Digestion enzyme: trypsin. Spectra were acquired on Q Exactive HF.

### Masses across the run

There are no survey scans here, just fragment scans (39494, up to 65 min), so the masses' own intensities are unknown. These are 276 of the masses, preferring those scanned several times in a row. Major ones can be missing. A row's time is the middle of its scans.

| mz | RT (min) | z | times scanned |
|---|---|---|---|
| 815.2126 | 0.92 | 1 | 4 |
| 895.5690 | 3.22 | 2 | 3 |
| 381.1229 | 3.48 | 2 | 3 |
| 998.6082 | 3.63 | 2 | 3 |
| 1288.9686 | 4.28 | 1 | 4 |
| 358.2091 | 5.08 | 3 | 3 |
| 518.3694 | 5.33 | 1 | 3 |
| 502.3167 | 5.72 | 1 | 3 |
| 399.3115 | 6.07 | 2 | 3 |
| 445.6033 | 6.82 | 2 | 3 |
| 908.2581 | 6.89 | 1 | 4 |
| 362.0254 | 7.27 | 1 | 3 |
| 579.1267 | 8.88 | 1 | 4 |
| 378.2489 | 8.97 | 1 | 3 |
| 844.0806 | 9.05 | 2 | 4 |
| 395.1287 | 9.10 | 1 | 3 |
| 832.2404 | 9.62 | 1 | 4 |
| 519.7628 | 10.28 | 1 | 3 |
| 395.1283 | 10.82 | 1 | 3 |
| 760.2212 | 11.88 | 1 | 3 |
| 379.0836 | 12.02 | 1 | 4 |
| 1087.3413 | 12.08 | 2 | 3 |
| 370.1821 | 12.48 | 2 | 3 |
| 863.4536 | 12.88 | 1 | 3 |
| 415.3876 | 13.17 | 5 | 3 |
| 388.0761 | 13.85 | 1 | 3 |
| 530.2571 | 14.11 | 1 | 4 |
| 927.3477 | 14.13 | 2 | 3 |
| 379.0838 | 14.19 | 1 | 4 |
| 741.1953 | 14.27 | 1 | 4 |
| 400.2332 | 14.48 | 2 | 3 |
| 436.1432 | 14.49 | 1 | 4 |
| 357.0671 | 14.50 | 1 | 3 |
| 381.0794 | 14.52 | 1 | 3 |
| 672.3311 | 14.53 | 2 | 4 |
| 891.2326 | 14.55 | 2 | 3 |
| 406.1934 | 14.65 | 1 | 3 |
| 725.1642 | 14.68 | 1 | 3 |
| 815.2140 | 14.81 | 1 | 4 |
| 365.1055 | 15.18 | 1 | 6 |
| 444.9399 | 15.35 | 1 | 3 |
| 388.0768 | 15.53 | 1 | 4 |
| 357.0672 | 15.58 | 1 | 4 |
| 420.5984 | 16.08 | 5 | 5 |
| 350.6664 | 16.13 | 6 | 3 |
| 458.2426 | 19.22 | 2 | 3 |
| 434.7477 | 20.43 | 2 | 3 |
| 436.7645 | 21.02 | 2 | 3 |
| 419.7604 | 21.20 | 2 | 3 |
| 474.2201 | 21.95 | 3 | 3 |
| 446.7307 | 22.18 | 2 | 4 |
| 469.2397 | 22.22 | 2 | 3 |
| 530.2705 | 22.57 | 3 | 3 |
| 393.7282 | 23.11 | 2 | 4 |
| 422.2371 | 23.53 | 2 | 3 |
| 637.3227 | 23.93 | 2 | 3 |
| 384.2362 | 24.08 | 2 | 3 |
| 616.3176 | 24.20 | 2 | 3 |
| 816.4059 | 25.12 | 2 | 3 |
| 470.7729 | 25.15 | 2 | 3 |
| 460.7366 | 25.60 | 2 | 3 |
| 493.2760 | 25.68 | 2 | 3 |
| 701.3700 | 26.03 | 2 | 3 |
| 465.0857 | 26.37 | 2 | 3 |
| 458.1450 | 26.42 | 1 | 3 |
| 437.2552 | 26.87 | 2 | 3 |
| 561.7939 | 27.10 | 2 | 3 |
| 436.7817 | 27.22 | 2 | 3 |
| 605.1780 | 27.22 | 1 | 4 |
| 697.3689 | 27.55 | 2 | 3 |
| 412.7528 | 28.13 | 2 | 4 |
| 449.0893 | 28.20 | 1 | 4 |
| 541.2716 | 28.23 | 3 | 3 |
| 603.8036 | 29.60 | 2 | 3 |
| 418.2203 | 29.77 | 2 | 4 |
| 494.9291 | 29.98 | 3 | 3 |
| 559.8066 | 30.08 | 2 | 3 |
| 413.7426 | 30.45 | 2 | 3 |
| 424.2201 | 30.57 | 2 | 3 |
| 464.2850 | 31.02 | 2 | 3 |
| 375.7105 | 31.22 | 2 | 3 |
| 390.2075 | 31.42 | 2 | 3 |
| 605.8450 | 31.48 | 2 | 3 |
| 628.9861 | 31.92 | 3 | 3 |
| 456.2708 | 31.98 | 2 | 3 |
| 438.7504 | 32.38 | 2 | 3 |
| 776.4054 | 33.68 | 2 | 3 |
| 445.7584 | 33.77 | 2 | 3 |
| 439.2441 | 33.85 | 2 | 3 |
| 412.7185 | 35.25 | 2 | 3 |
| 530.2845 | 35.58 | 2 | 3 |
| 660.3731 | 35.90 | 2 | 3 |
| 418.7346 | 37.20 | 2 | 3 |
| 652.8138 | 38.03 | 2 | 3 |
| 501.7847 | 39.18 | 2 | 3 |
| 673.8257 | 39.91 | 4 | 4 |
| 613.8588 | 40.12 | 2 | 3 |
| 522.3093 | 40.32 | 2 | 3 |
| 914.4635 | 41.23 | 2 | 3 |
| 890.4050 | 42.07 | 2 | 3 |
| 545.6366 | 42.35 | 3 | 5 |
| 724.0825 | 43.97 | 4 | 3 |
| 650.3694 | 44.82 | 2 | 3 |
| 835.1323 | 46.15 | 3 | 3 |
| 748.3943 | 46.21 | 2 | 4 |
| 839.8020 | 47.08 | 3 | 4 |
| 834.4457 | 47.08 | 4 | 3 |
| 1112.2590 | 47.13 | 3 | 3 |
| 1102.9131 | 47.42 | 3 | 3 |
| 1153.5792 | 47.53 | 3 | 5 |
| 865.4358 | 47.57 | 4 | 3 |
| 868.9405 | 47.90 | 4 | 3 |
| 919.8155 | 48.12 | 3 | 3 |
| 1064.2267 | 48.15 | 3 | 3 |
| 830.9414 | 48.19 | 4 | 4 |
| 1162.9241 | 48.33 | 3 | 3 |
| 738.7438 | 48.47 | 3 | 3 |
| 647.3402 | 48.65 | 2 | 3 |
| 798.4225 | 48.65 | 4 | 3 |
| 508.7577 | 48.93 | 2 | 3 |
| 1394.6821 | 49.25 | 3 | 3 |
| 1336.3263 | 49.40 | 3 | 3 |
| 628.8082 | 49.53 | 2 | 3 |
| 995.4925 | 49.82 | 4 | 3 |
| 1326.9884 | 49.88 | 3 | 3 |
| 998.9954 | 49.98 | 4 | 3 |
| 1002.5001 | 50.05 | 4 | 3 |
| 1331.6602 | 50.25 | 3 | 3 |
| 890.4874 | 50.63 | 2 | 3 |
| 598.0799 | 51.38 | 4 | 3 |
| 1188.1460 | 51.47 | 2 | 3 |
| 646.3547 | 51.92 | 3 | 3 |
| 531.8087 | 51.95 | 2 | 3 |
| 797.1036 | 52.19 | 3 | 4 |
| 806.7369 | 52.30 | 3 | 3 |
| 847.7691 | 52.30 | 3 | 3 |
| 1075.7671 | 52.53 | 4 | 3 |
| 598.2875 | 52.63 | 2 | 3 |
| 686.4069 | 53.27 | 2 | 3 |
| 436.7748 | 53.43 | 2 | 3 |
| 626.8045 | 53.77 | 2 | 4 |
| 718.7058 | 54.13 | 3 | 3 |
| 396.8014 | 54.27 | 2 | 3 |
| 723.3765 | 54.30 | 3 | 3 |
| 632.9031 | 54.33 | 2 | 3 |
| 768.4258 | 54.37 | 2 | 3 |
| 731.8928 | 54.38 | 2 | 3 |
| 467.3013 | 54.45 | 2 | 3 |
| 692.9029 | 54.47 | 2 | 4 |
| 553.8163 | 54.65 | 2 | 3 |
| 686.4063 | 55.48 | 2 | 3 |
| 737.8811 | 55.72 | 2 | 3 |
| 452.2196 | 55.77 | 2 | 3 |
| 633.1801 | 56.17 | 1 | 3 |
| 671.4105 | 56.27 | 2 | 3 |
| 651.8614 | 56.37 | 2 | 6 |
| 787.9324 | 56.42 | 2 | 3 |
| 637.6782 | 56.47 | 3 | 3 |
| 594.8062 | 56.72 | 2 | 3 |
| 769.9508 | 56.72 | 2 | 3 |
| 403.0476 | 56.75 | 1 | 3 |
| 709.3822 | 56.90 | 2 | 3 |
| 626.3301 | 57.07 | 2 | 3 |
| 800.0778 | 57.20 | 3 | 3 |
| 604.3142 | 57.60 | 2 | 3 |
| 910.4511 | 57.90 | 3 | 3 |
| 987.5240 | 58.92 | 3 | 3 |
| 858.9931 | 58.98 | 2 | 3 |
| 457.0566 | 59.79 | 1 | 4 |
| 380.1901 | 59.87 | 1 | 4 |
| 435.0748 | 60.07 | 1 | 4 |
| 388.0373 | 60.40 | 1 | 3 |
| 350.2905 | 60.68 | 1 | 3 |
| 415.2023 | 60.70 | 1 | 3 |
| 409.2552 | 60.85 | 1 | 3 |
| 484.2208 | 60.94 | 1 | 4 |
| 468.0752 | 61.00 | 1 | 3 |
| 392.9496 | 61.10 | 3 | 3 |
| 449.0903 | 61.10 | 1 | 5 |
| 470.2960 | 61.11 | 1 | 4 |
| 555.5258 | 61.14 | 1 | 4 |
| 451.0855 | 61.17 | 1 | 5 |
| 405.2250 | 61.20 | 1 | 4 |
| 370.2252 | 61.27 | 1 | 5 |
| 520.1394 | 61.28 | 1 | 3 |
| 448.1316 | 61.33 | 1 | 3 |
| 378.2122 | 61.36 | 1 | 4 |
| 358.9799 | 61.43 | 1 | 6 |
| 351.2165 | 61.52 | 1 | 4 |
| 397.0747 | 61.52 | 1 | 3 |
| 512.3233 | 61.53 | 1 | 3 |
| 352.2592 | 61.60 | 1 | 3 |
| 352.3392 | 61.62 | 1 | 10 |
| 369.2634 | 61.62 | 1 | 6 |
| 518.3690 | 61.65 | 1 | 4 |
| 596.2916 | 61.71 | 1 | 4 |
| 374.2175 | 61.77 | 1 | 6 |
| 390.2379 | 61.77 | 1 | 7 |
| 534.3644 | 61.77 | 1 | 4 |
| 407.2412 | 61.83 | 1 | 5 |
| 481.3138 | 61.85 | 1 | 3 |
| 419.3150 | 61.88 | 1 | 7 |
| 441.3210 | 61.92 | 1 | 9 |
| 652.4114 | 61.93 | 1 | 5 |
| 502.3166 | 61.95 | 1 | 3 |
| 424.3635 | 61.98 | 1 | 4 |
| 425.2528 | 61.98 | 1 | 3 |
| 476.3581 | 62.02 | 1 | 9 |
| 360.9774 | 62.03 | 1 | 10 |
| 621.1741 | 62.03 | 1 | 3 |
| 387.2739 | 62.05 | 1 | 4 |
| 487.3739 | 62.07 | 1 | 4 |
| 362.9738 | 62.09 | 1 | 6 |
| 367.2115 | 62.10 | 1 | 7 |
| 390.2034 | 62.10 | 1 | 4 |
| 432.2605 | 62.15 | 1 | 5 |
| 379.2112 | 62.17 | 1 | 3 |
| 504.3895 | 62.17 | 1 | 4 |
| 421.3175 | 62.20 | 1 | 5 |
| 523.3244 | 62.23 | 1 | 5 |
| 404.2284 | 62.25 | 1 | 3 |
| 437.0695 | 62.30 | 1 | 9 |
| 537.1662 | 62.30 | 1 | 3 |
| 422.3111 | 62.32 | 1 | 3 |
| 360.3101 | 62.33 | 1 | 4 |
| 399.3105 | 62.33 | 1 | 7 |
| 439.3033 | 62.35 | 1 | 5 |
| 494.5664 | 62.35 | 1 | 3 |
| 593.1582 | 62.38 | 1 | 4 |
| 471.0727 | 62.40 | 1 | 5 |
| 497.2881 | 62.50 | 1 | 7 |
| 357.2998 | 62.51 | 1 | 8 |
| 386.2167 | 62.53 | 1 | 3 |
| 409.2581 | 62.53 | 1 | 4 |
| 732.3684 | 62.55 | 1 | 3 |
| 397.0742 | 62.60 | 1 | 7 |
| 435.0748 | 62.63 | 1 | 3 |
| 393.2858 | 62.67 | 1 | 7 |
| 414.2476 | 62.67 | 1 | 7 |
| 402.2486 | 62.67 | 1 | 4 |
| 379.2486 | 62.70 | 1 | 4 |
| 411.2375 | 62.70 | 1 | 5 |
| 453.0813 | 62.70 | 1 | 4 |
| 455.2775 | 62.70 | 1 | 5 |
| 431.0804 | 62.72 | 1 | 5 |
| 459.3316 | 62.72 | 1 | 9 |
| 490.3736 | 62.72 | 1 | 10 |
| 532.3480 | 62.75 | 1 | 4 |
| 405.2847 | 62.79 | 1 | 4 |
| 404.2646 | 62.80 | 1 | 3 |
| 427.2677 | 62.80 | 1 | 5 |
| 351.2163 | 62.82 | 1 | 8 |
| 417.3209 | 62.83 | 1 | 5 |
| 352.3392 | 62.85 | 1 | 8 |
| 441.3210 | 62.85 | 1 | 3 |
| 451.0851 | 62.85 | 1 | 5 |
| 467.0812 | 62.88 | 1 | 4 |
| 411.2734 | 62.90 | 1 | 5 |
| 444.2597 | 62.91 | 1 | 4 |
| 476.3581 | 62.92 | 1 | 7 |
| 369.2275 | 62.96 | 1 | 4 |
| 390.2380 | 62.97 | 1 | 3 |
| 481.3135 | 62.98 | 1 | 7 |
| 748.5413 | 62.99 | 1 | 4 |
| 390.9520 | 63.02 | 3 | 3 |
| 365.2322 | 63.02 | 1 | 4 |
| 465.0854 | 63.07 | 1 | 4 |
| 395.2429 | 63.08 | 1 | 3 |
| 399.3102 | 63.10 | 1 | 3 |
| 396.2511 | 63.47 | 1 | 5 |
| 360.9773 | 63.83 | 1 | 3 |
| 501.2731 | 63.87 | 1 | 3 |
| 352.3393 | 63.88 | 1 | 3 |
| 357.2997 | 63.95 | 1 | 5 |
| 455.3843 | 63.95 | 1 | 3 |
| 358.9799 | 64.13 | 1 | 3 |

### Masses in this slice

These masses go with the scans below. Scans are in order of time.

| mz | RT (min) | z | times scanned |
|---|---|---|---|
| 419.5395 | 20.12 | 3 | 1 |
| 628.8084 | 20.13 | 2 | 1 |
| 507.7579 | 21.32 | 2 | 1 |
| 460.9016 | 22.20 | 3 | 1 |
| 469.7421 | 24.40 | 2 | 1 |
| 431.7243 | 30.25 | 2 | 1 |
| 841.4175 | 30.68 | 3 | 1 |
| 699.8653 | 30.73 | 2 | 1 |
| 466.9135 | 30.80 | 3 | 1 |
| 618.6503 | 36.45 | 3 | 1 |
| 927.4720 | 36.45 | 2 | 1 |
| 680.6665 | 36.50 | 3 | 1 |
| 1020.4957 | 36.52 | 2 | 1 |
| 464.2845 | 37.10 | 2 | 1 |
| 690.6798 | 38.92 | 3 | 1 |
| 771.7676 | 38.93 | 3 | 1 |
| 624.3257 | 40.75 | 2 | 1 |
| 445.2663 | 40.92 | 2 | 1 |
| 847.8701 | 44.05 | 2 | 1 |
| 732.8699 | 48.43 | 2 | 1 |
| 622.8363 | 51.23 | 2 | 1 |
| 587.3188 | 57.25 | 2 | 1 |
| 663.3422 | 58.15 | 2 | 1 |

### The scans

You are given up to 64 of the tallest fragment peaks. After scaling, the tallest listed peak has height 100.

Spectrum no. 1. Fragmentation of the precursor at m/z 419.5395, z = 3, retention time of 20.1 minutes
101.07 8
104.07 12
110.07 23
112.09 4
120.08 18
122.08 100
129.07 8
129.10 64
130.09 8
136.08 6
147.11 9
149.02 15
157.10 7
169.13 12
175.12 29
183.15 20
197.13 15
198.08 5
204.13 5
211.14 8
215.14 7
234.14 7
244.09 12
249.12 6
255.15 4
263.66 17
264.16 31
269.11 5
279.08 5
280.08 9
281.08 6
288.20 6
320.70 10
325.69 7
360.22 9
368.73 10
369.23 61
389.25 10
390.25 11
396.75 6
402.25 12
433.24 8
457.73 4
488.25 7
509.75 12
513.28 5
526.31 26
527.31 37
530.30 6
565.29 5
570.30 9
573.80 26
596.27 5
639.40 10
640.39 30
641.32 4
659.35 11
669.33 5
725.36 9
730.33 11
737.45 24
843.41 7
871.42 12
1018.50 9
Peak labels: Imm-H (110.07) | a2 (129.10) | y1-NH3 (130.09) | y1 (147.11) | b2 (157.10) | y2 (204.13) | y5 (433.24) | y9²⁺ (457.73) | y6 (570.30) | y8 (843.41)
Matches:
  VGADAVC[+71.0371]HGATGK - 0.90

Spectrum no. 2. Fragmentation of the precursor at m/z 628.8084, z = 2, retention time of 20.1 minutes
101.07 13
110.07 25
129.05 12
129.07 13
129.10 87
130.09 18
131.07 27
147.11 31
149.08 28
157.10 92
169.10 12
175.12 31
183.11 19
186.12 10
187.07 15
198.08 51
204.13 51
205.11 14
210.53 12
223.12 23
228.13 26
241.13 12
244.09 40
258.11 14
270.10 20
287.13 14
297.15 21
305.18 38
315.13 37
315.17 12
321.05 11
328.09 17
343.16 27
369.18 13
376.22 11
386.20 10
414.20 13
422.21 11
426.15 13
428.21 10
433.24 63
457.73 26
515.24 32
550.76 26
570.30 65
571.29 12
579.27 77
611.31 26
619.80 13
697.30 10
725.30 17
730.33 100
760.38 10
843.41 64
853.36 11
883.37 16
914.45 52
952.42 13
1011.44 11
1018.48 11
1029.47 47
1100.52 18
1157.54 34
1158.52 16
Same neutral mass as scan 1, in a different charge state and at about the same time. Shared peaks include that scan's b2, y1, y2, y5, y6, y8 and y9²⁺.
Peak labels: internal-GA-CO (101.07) | Imm-H (110.07) | internal-GA (129.07) | a2 (129.10) | y1-NH3 (130.09) | y1 (147.11) | b2 (157.10) | y2-H2O (186.12) | internal-AD (187.07) | y2 (204.13) | b3 (228.13) | internal-GAD (244.09) | internal-ADA (258.11) | internal-GATG (287.13) | y3 (305.18) | internal-GADA (315.13) | a4 (315.17) | b4 (343.16) | y4 (376.22) | a5 (386.20) | b5 (414.20) | y8²⁺ (422.21) | y5 (433.24) | y9²⁺ (457.73) | y10²⁺ (515.24) | y11²⁺ (550.76) | y6 (570.30) | y12²⁺ (579.27) | precursor-H2O²⁺ (619.80) | y8 (843.41) | y9 (914.45) | y10 (1029.47) | y11 (1100.52) | y12 (1157.54)
Matches:
  VGADAVC[+71.0371]HGATGK - 0.90

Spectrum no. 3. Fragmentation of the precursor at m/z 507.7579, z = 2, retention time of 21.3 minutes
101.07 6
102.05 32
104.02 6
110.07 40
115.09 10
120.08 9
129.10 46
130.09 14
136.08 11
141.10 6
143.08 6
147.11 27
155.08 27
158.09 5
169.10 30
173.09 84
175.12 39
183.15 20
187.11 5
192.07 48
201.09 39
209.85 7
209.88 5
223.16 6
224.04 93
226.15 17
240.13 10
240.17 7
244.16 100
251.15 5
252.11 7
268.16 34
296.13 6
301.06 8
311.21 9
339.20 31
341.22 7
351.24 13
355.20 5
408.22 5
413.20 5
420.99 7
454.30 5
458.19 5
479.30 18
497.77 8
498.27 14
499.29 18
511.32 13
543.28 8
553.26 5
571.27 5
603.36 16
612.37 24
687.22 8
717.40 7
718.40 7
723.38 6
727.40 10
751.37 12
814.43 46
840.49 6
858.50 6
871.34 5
Peak labels: Imm-E (102.05) | y1-H2O (129.10) | y1-NH3 (130.09) | y1 (147.11) | a2 (173.09) | b2 (201.09) | y2-H2O (226.15) | y2 (244.16) | internal-GPI (268.16) | y7-H2O²⁺ (355.20) | y4 (454.30) | y5 (511.32) | y6 (612.37) | y7 (727.40) | y8 (814.43)
Matches:
  AESDTGPIPK - 0.99

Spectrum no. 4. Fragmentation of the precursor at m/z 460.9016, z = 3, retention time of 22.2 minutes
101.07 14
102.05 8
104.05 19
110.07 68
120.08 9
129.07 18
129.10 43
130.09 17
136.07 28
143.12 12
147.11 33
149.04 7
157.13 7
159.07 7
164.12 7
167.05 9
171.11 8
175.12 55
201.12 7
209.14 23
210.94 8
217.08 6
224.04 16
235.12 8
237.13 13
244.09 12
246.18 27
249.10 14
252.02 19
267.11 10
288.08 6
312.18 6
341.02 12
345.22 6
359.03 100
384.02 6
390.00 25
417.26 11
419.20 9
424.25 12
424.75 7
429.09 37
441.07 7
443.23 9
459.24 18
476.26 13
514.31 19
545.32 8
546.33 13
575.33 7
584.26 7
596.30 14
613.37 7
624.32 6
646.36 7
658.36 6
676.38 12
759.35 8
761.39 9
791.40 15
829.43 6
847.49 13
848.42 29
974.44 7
Peak labels: Imm-Q (101.07) | Imm-H (110.07) | Imm-F (120.08) | Imm-Y (136.07) | y1 (175.12) | a2 (209.14) | b2 (237.13) | y2 (312.18) | y3 (459.24) | b5-H2O (476.26) | y4 (596.30) | y7 (974.44)
Matches:
  HVGLSQYHFHR - 0.99

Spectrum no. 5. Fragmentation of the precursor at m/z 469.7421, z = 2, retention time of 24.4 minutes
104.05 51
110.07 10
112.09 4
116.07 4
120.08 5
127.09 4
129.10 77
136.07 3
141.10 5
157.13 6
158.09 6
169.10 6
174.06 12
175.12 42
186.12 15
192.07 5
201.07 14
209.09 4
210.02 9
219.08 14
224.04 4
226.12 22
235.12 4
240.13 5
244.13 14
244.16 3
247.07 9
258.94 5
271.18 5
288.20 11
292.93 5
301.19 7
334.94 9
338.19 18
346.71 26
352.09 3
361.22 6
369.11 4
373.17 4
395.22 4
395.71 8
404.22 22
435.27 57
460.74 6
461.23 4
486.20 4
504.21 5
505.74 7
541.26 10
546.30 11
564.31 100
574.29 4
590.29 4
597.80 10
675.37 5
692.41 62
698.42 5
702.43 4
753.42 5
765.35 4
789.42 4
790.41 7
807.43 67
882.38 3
Peak labels: Imm-M (104.05) | Imm-R-NH3 (112.09) | Imm-F (120.08) | y1-NH3 (158.09) | y1 (175.12) | a2 (219.08) | internal-DK (244.13) | b2 (247.07) | y2-NH3 (271.18) | y2 (288.20) | y5-NH3²⁺ (338.19) | y5²⁺ (346.71) | internal-DKE (373.17) | y6-H2O²⁺ (395.22) | y6-NH3²⁺ (395.71) | y6²⁺ (404.22) | y3 (435.27) | precursor-H2O²⁺ (460.74) | b4-H2O (486.20) | b4 (504.21) | y4-H2O (546.30) | y4 (564.31) | y5-NH3 (675.37) | y5 (692.41) | y6-H2O (789.42) | y6-NH3 (790.41) | y6 (807.43)
Matches:
  MDKEFLR - 0.99

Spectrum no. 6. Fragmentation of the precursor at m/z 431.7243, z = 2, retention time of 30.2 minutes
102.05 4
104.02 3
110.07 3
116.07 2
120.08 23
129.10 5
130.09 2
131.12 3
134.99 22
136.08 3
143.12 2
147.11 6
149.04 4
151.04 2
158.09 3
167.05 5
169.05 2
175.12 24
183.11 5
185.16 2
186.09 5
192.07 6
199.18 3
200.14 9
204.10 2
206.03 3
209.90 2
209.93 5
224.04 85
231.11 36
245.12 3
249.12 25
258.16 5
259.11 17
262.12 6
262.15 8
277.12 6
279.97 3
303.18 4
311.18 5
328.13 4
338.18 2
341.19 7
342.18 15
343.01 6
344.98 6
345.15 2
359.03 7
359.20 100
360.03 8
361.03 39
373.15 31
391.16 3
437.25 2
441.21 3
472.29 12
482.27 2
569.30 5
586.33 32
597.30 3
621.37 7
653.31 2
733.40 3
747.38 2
Peak labels: a1 (102.05) | Imm-F (120.08) | y1-NH3 (158.09) | y1 (175.12) | y2-NH3 (245.12) | a2 (249.12) | b2-H2O (259.11) | internal-FN (262.12) | y2 (262.15) | b2 (277.12) | y3-H2O (341.19) | y3-NH3 (342.18) | y3 (359.20) | b3-H2O (373.15) | b3 (391.16) | y4 (472.29) | y5-NH3 (569.30) | y5 (586.33) | y6 (733.40)
Matches:
  EFNIPSR - 0.99

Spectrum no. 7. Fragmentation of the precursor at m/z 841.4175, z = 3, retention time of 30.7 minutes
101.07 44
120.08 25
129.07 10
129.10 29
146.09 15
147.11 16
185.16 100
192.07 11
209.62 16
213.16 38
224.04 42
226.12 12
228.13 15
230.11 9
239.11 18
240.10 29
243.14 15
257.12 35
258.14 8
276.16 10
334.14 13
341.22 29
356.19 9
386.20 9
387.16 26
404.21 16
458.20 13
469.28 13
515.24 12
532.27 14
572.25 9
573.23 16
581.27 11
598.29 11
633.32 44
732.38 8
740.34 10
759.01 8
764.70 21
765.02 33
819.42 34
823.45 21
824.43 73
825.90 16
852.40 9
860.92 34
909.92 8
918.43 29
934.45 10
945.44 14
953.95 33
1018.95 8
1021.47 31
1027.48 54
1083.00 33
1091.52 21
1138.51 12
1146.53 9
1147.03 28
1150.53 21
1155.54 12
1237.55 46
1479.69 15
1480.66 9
Peak labels: Imm-Q (101.07) | Imm-F (120.08) | internal-AG (129.07) | y1-H2O (129.10) | y1 (147.11) | a2 (185.16) | b2 (213.16) | internal-VQ (228.13) | internal-TQ (230.11) | internal-NK (243.14) | internal-QQ (257.12) | y2-H2O (258.14) | y2 (276.16) | internal-FAD (334.14) | b3 (341.22) | internal-VQQ (356.19) | y3-H2O (386.20) | y3 (404.21) | b4 (469.28) | y4-NH3 (515.24) | y4 (532.27) | y5 (633.32) | y6 (732.38) | y13²⁺ (740.34) | y7 (819.42) | b16²⁺ (852.40) | y16²⁺ (860.92) | y17-NH3²⁺ (909.92) | y17²⁺ (918.43) | y8 (934.45) | y18-NH3²⁺ (945.44) | y18²⁺ (953.95) | y9 (1021.47) | y19²⁺ (1027.48) | y20-NH3²⁺ (1083.00) | y20²⁺ (1091.52) | y21-H2O²⁺ (1146.53) | y21-NH3²⁺ (1147.03) | y10 (1150.53) | y21²⁺ (1155.54) | y11 (1237.55) | y13 (1479.69)
Matches:
  LVQQFADAGINKSESDSVTQQEK - 0.99

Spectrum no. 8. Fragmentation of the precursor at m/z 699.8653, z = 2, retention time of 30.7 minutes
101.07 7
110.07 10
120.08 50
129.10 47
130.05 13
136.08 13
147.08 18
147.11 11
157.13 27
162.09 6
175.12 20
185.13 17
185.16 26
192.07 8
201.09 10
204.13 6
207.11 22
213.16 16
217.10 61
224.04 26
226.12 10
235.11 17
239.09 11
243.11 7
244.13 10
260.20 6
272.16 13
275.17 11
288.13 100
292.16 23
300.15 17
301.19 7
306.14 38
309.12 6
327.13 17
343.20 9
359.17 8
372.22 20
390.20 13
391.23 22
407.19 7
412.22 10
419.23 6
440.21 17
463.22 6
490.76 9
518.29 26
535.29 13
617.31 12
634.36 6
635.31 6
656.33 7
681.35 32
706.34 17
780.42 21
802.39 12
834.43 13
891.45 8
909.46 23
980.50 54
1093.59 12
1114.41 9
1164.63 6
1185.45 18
Peak labels: Imm-Q (101.07) | Imm-F (120.08) | y1-NH3 (130.05) | Imm-Y (136.08) | y1 (147.08) | internal-AI-CO (157.13) | internal-AI (185.13) | internal-AE (201.09) | a2 (207.11) | b2-H2O (217.10) | b2 (235.11) | internal-KD (244.13) | y2 (275.17) | b3-H2O (288.13) | internal-YK (292.16) | internal-AEV (300.15) | b3 (306.14) | internal-SAIA (343.20) | internal-KDK (372.22) | y3 (390.20) | a4 (391.23) | internal-YKD (407.19) | b4 (419.23) | internal-AEVY (463.22) | y8²⁺ (490.76) | y4 (518.29) | internal-YKDK (535.29) | y5 (681.35) | y6 (780.42) | y7-H2O (891.45) | y7 (909.46) | y8 (980.50) | y9 (1093.59) | y10 (1164.63)
Matches:
  FSAIAEVYKDKQ - 0.99

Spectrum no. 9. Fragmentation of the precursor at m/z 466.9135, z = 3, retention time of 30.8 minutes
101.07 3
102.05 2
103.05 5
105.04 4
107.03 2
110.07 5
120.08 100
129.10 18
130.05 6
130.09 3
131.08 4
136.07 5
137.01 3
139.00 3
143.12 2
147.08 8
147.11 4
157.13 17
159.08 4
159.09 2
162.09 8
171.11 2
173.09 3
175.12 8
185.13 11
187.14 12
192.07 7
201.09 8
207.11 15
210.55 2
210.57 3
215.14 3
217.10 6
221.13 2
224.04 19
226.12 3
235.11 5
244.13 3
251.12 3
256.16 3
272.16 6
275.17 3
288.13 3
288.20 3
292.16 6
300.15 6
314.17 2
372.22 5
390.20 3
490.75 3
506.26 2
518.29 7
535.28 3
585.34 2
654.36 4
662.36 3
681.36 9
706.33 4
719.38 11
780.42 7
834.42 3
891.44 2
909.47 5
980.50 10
Same neutral mass as scan 8, at another charge and at about the same time. Shared peaks include scan 8's y2, y3, y4, y5, y6, y7, y8 and y8²⁺.
Peak labels: Imm-Q (101.07) | Imm-E (102.05) | Imm-F (120.08) | y1-NH3 (130.05) | internal-SA-CO (131.08) | Imm-Y (136.07) | y1 (147.08) | internal-AI-CO (157.13) | internal-SA (159.08) | internal-AE-CO (173.09) | internal-AI (185.13) | internal-AE (201.09) | a2 (207.11) | b2-H2O (217.10) | b2 (235.11) | internal-KD (244.13) | internal-AIA (256.16) | internal-SAI (272.16) | y2 (275.17) | b3-H2O (288.13) | internal-YK (292.16) | internal-AEV (300.15) | internal-IAE (314.17) | internal-KDK (372.22) | y3 (390.20) | y8²⁺ (490.75) | internal-VYKD (506.26) | y4 (518.29) | internal-YKDK (535.28) | y5 (681.36) | y6 (780.42) | y7 (909.47) | y8 (980.50)
Matches:
  FSAIAEVYKDKQ - 0.99

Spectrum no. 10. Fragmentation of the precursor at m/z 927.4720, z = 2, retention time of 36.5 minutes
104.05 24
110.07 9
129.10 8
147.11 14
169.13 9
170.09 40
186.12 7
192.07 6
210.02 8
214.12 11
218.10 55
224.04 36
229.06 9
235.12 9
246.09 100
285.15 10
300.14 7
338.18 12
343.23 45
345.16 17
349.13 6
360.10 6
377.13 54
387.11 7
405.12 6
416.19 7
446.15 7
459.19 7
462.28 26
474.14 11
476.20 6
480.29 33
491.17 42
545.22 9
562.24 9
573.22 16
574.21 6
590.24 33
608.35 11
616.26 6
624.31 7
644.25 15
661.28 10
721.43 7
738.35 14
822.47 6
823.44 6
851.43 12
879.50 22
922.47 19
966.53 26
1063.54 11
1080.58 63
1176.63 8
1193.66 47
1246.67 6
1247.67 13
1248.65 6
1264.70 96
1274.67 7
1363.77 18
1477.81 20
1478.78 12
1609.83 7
Peak labels: Imm-M (104.05) | Imm-H (110.07) | y1-H2O (129.10) | y1 (147.11) | internal-NV-CO (186.12) | internal-NV (214.12) | a2 (218.10) | b2-NH3 (229.06) | internal-HP (235.12) | b2 (246.09) | internal-NVA (285.15) | y3 (343.23) | internal-MNV (345.16) | a3 (349.13) | b3-NH3 (360.10) | b3 (377.13) | internal-MNVA (416.19) | y4-H2O (462.28) | b4-NH3 (474.14) | internal-MMNV (476.20) | y4 (480.29) | b4 (491.17) | b5-NH3 (573.22) | b5 (590.24) | y5 (608.35) | b6-NH3 (644.25) | b6 (661.28) | y6 (721.43) | y7 (822.47) | y8 (879.50) | y9 (966.53) | y10-NH3 (1063.54) | y10 (1080.58) | y11-NH3 (1176.63) | y11 (1193.66) | y12-NH3 (1247.67) | y12 (1264.70) | y13 (1363.77) | y14 (1477.81)
Matches:
  NMMNVALNSGTLQHPVK - 0.99

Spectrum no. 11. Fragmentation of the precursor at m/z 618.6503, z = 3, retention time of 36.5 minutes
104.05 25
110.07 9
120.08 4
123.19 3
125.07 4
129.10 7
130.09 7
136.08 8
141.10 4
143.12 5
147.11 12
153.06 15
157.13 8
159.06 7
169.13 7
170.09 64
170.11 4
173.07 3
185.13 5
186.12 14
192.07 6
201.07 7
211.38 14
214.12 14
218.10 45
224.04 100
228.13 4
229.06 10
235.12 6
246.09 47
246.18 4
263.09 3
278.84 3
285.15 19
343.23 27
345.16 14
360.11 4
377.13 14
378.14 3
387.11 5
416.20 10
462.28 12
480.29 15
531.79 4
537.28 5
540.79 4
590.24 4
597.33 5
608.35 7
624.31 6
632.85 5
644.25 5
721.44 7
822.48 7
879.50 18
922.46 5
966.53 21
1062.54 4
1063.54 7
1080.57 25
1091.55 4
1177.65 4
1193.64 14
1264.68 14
The same neutral mass as scan 10, at another charge and at about the same time. Recurring here: that scan's y5, y6, y7, y8, y9, y10, y11 and y12.
Peak labels: Imm-M (104.05) | Imm-H (110.07) | y1-H2O (129.10) | y1-NH3 (130.09) | y1 (147.11) | internal-AL-CO (157.13) | internal-AL (185.13) | internal-NV-CO (186.12) | internal-NV (214.12) | a2 (218.10) | internal-LN (228.13) | b2-NH3 (229.06) | internal-HP (235.12) | b2 (246.09) | y2 (246.18) | internal-MM (263.09) | internal-NVA (285.15) | y3 (343.23) | internal-MNV (345.16) | b3-NH3 (360.11) | b3 (377.13) | internal-MNVA (416.20) | y4-H2O (462.28) | y4 (480.29) | y10-H2O²⁺ (531.79) | y10²⁺ (540.79) | b5 (590.24) | y11²⁺ (597.33) | y5 (608.35) | y12²⁺ (632.85) | b6-NH3 (644.25) | y6 (721.44) | y7 (822.48) | y8 (879.50) | y9 (966.53) | y10-NH3 (1063.54) | y10 (1080.57) | y11 (1193.64) | y12 (1264.68)
Matches:
  NMMNVALNSGTLQHPVK - 0.99

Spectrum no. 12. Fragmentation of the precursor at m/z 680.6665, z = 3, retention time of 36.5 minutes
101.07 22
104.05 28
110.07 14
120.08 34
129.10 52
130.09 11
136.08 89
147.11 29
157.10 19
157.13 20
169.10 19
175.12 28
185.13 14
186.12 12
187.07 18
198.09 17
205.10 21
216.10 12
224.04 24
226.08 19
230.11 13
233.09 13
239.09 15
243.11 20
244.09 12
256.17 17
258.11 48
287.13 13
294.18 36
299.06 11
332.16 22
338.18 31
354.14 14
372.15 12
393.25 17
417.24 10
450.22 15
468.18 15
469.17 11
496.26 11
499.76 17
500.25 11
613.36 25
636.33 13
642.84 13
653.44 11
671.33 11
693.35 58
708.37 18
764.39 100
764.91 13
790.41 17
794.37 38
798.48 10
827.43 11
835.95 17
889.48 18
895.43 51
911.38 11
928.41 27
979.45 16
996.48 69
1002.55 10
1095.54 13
Peak labels: a1 (101.07) | Imm-M (104.05) | Imm-F (120.08) | y1-H2O (129.10) | y1-NH3 (130.09) | Imm-Y (136.08) | y1 (147.11) | internal-PA (169.10) | internal-TM-CO (205.10) | internal-QD-CO (216.10) | b2-NH3 (226.08) | internal-TM (233.09) | b2 (243.11) | internal-QD (244.09) | y2 (294.18) | internal-PAY (332.16) | b3-NH3 (354.14) | internal-AGNE (372.15) | y3 (393.25) | b4-H2O (468.18) | b4-NH3 (469.17) | y5 (636.33) | y6 (693.35) | y7 (764.39) | y8 (895.43) | b8-NH3 (928.41) | y9-NH3 (979.45) | y9 (996.48) | y10 (1095.54)
Matches:
  QNQDKPAYVTMAGNEVFK - 0.99
Likely also present: ADAIAAIMTQEQGKPVAQAK/3 at m/z 681.03, with b2 (187.07) | b3 (258.11) | y4 (417.24) | y6 (613.36) | y8 (798.48)

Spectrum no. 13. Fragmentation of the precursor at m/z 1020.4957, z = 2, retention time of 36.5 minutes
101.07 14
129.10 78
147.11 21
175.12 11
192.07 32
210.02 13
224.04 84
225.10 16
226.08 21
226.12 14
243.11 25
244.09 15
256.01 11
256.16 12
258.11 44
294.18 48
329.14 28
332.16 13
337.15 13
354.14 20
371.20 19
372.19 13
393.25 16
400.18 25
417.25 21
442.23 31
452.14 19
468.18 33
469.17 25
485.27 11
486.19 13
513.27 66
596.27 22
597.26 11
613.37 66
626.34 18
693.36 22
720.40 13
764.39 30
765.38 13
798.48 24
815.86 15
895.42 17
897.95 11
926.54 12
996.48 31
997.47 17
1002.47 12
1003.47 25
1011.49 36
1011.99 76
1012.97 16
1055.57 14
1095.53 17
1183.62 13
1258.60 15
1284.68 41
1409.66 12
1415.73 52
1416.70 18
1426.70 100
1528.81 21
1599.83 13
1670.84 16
The same neutral mass as scan 12, in a different charge state and at about the same time. The peaks in common include scan 12's y1, y2, y3, y6, y7, y8, y9 and y10.
Peak labels: a1 (101.07) | y1-H2O (129.10) | y1 (147.11) | b2-H2O (225.10) | b2-NH3 (226.08) | b2 (243.11) | y2 (294.18) | internal-PAY (332.16) | b3-NH3 (354.14) | internal-QDK (372.19) | y3 (393.25) | internal-GNEV (400.18) | b4-H2O (468.18) | b4-NH3 (469.17) | b4 (486.19) | b5-H2O (596.27) | b5-NH3 (597.26) | y6 (693.36) | y7 (764.39) | b15-NH3²⁺ (815.86) | y8 (895.42) | y9 (996.48) | precursor-H2O²⁺ (1011.49) | precursor-NH3²⁺ (1011.99) | y10 (1095.53) | y11 (1258.60) | y13-NH3 (1409.66) | y13 (1426.70)
Matches:
  QNQDKPAYVTMAGNEVFK - 0.99
Likely also present: ADAIAAIMTQEQGKPVAQAK/2 at m/z 1021.04, with b3 (258.11) | y4 (417.25) | b5 (442.23) | b6 (513.27) | y6 (613.37) | b7 (626.34) | y8 (798.48) | y9 (926.54) | y10 (1055.57) | y12 (1284.68) | y13 (1415.73) | y14 (1528.81)

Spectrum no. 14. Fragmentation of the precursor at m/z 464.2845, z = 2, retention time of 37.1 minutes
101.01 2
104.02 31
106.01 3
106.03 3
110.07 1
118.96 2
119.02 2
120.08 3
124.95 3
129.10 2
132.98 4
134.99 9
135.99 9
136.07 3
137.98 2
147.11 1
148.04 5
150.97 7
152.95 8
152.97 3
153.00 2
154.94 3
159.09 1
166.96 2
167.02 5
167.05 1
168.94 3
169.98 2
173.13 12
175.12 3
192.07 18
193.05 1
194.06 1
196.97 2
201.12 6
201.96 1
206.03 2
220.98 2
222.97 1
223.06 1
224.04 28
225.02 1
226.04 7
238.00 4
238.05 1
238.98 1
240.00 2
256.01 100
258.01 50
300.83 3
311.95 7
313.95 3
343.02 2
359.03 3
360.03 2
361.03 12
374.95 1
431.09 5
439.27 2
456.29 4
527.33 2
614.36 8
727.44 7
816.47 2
Peak labels: a2 (173.13) | y1 (175.12) | b2 (201.12) | y4-NH3 (439.27) | y4 (456.29) | y5 (527.33) | y6 (614.36) | y7 (727.44)
Matches:
  SLLSAPALR - 0.90

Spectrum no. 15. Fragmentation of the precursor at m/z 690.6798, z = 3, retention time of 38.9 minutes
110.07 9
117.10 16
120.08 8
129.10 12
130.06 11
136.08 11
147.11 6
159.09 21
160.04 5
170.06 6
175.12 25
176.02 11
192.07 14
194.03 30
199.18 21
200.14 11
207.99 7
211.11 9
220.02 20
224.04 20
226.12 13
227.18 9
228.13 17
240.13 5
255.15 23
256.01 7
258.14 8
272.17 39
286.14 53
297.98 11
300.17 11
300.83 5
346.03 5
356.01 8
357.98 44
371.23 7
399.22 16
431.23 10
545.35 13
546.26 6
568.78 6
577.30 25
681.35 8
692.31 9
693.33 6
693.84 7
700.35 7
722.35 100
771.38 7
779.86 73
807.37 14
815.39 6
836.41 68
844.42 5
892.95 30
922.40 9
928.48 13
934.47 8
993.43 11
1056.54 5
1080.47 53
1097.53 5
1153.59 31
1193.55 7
Peak labels: Imm-Y (136.08) | y1 (175.12) | a3 (258.14) | b3 (286.14) | a4 (371.23) | b4 (399.22) | y4 (545.35) | y11²⁺ (693.84) | y12²⁺ (722.35) | y13²⁺ (779.86) | y14²⁺ (836.41) | y15²⁺ (892.95) | y7-NH3 (934.47) | y8-NH3 (1097.53)
Matches:
  GDILIDGGNTYYQDTIRR - 0.90
Likely also present: VQPQLDLNYYK/2 at m/z 690.86, with y1 (147.11) | b2 (228.13) | y6 (815.39) | y7 (928.48) | y8 (1056.54) | y9 (1153.59)

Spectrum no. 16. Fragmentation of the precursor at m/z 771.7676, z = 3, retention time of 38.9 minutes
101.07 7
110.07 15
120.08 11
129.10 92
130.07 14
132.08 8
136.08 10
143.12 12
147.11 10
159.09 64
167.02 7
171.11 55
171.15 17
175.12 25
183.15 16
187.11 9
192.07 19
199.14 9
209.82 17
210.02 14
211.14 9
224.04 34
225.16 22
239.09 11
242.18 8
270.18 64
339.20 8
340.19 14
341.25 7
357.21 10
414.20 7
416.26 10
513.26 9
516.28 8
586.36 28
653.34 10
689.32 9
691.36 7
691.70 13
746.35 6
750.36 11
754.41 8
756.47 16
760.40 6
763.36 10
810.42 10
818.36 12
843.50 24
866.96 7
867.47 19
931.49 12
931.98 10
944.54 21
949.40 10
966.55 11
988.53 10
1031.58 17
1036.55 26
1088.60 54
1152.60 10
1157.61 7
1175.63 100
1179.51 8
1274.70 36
Peak labels: Imm-Q (101.07) | Imm-H (110.07) | Imm-W (159.09) | y1 (175.12) | b2-NH3 (225.16) | b2 (242.18) | internal-PLE (340.19) | y4 (516.28) | y5 (653.34) | y13²⁺ (810.42) | y14²⁺ (866.96) | y7 (867.47) | y15²⁺ (931.49) | y8 (966.55) | y17²⁺ (1036.55) | y9 (1152.60)
Matches:
  LKPLELTQTHWVTLHNINR - 0.99
Likely also present: VAVVSGSTSGIGLGIAR/2 at m/z 772.44, with b2 (171.11) | b3 (270.18) | y4 (416.26) | y6 (586.36) | y8 (756.47) | y9 (843.50) | y10 (944.54) | y11 (1031.58) | y12 (1088.60) | y13 (1175.63) | y14 (1274.70)

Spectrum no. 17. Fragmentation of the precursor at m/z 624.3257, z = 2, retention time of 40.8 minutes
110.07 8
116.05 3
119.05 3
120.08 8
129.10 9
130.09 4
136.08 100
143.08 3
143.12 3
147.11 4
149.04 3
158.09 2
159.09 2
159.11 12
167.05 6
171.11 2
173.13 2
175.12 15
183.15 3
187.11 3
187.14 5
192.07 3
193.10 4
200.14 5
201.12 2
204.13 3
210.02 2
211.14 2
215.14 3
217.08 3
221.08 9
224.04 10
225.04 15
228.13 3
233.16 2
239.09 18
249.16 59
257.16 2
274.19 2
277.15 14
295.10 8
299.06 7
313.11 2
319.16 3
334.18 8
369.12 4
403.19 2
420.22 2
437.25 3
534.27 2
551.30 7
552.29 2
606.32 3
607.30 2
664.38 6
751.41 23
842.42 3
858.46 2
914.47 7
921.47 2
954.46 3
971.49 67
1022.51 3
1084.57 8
Peak labels: Imm-Y (136.08) | internal-LG-CO (143.12) | y1-NH3 (158.09) | internal-LG (171.11) | internal-SL-CO (173.13) | y1 (175.12) | internal-LN-CO (200.14) | internal-SL (201.12) | internal-LN (228.13) | a2 (249.16) | y2-NH3 (257.16) | y2 (274.19) | b2 (277.15) | b3 (334.18) | y3-NH3 (420.22) | y3 (437.25) | y4-NH3 (534.27) | y4 (551.30) | y5 (664.38) | y6 (751.41) | y7 (914.47) | y8-NH3 (954.46) | y8 (971.49) | y9 (1084.57)
Matches:
  YLGYSLNYVR - 0.99

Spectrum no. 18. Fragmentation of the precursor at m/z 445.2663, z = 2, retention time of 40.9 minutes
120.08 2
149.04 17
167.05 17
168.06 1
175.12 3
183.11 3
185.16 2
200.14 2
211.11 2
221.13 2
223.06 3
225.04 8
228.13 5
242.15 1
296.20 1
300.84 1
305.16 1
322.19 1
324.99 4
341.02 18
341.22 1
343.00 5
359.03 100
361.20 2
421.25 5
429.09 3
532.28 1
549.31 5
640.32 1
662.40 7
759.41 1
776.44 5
Peak labels: Imm-F (120.08) | y1 (175.12) | a2 (200.14) | b2-NH3 (211.11) | b2 (228.13) | y2-NH3 (305.16) | y2 (322.19) | b3 (341.22) | y3 (421.25) | y4-NH3 (532.28) | y4 (549.31) | y5 (662.40) | y6-NH3 (759.41) | y6 (776.44)
Matches:
  LNLQVFR - 0.99

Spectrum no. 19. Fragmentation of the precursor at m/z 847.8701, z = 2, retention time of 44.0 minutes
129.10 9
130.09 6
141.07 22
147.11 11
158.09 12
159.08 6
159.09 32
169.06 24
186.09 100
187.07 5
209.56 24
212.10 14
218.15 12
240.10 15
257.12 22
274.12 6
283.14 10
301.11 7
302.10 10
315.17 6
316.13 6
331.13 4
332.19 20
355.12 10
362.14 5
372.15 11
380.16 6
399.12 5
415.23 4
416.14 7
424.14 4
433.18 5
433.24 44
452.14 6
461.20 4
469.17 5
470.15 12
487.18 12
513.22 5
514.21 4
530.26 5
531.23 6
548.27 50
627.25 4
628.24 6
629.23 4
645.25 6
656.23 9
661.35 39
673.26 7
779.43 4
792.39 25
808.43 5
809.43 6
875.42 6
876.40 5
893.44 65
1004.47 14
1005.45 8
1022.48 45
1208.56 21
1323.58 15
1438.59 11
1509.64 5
Peak labels: y1-H2O (129.10) | y1-NH3 (130.09) | y1 (147.11) | a2 (158.09) | internal-AD-CO (159.08) | Imm-W (159.09) | b2-NH3 (169.06) | b2 (186.09) | internal-AD (187.07) | y2 (218.15) | b3-NH3 (240.10) | b3 (257.12) | internal-NAD (301.11) | y3-NH3 (315.17) | internal-WE (316.13) | internal-DTN (331.13) | y3 (332.19) | b4-NH3 (355.12) | internal-ETM (362.14) | b4 (372.15) | y4-H2O (415.23) | internal-NADD (416.14) | y4 (433.24) | internal-TMID (461.20) | b5-H2O (469.17) | b5-NH3 (470.15) | b5 (487.18) | y5-H2O (530.26) | y5-NH3 (531.23) | y5 (548.27) | b6-NH3 (656.23) | y6 (661.35) | b6 (673.26) | y7 (792.39) | y8-H2O (875.42) | y8-NH3 (876.40) | y8 (893.44) | y9-H2O (1004.47) | y9-NH3 (1005.45) | y9 (1022.48) | y10 (1208.56) | y11 (1323.58) | y13 (1509.64)
Matches:
  ANADDWETMIDTNAK - 0.99

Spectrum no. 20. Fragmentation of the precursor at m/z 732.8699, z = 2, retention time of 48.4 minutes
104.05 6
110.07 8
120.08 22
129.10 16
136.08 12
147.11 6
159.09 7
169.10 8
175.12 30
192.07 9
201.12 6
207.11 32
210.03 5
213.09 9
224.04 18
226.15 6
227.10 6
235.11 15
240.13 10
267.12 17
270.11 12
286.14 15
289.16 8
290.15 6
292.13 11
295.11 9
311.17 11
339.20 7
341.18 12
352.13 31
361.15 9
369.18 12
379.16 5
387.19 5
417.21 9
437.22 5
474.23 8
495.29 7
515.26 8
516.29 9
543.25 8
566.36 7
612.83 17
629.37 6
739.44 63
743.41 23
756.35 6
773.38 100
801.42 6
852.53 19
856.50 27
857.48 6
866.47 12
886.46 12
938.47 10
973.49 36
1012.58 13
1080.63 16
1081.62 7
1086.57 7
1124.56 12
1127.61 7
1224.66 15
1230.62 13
Peak labels: Imm-F (120.08) | y1 (175.12) | a2 (207.11) | b2 (235.11) | y2 (290.15) | b3 (292.13) | b4-H2O (361.15) | b4 (379.16) | y7²⁺ (387.19) | b5-H2O (474.23) | y7-NH3 (756.35) | y7 (773.38) | y8 (886.46) | y9 (973.49) | y10 (1086.57) | y12 (1230.62)
Matches:
  SFGSLSLPGLSEDR - 0.99
Likely also present: AGLPDGVINLVQGGR/2 at m/z 733.41, with y3 (289.16) | b4 (339.20) | y6 (629.37) | y7 (743.41) | y8 (856.50) | y10 (1012.58) | y11 (1127.61) | y12 (1224.66)

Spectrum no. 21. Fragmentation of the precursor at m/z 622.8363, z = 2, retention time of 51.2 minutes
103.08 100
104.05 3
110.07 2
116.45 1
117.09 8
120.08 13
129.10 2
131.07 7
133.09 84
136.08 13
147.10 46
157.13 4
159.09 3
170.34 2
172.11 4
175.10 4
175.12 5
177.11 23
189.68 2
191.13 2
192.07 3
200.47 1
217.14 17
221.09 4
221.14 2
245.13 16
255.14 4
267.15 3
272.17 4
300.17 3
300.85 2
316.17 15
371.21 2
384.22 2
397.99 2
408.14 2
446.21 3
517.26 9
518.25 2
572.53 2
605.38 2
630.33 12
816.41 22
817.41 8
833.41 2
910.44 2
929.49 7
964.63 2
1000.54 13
Peak labels: Imm-M (104.05) | Imm-W (159.09) | y1 (175.12) | a2 (217.14) | b2 (245.13) | y2-NH3 (255.14) | y2 (272.17) | b3 (316.17) | y3 (446.21) | y4 (517.26) | y5 (630.33) | y6 (816.41) | y7 (929.49) | y8 (1000.54)
Matches:
  MLAIWLAC[+71.0371]PR - 0.90

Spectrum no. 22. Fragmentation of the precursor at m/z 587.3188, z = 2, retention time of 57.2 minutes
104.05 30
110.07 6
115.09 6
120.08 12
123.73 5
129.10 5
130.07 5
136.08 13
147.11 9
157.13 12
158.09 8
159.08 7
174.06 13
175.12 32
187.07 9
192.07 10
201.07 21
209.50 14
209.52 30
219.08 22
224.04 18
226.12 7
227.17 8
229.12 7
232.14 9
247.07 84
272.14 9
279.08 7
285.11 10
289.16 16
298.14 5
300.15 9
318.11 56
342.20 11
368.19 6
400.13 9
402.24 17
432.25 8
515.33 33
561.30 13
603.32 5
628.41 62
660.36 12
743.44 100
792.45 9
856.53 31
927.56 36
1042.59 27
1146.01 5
Peak labels: Imm-M (104.05) | y1-NH3 (158.09) | internal-DA-CO (159.08) | y1 (175.12) | internal-DA (187.07) | a2 (219.08) | internal-LL (227.17) | internal-LD (229.12) | b2 (247.07) | y2-NH3 (272.14) | y2 (289.16) | internal-DAL (300.15) | b3 (318.11) | internal-LDL (342.20) | y3 (402.24) | y4 (515.33) | y5 (628.41) | y6 (743.44) | y7 (856.53) | y8 (927.56) | y9 (1042.59)
Matches:
  MDALDLLLNR - 0.99

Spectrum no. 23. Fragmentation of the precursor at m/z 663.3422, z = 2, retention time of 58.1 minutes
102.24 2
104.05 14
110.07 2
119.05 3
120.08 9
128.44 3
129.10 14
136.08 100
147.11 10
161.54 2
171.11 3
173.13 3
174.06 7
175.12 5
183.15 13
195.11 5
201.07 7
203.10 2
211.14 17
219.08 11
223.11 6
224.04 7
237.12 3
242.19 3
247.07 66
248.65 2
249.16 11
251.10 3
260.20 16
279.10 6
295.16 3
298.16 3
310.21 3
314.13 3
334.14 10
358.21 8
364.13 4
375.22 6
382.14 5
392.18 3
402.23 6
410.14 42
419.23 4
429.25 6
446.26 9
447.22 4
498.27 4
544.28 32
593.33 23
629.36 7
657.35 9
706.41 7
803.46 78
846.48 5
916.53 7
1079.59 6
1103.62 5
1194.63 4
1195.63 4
Peak labels: Imm-M (104.05) | Imm-F (120.08) | y1-H2O (129.10) | Imm-Y (136.08) | y1 (147.11) | internal-LP-CO (183.15) | internal-LP (211.14) | a2 (219.08) | y2-H2O (242.19) | b2 (247.07) | internal-DY-CO (251.10) | y2 (260.20) | internal-DY (279.10) | internal-FAD (334.14) | internal-PIF (358.21) | y3 (375.22) | a3 (382.14) | internal-DYL (392.18) | y7²⁺ (402.23) | b3 (410.14) | y4 (446.26) | internal-IFAD (447.22) | internal-PIFAD (544.28) | y5 (593.33) | internal-PIFADL (657.35) | y6 (706.41) | y7 (803.46) | y8 (916.53) | y9 (1079.59) | y10 (1194.63) | y10 13C (1195.63)
Matches:
  MDYLPIFADLK - 0.95
  MDYLPLFADLK - 0.05

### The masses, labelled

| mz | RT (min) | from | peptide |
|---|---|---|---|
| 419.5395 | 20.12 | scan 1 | VGADAVC[+71.0371]HGATGK |
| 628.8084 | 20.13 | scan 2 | VGADAVC[+71.0371]HGATGK |
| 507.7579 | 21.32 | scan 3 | AESDTGPIPK |
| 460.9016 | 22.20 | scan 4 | HVGLSQYHFHR |
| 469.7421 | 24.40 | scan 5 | MDKEFLR |
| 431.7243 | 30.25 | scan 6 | EFNIPSR |
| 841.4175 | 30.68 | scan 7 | LVQQFADAGINKSESDSVTQQEK |
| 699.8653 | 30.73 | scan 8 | FSAIAEVYKDKQ |
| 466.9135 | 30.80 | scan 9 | FSAIAEVYKDKQ |
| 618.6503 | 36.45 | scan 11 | NMMNVALNSGTLQHPVK |
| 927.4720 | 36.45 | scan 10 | NMMNVALNSGTLQHPVK |
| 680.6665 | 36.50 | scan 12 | QNQDKPAYVTMAGNEVFK |
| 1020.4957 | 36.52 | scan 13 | QNQDKPAYVTMAGNEVFK |
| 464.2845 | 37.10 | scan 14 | SLLSAPALR |
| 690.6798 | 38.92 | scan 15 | GDILIDGGNTYYQDTIRR |
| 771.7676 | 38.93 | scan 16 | LKPLELTQTHWVTLHNINR |
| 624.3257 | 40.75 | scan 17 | YLGYSLNYVR |
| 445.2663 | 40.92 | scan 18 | LNLQVFR |
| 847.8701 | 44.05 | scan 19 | ANADDWETMIDTNAK |
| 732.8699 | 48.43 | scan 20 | SFGSLSLPGLSEDR |
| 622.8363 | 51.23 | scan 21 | MLAIWLAC[+71.0371]PR |
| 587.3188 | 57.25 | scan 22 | MDALDLLLNR |
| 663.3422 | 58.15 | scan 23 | MDYLPIFADLK |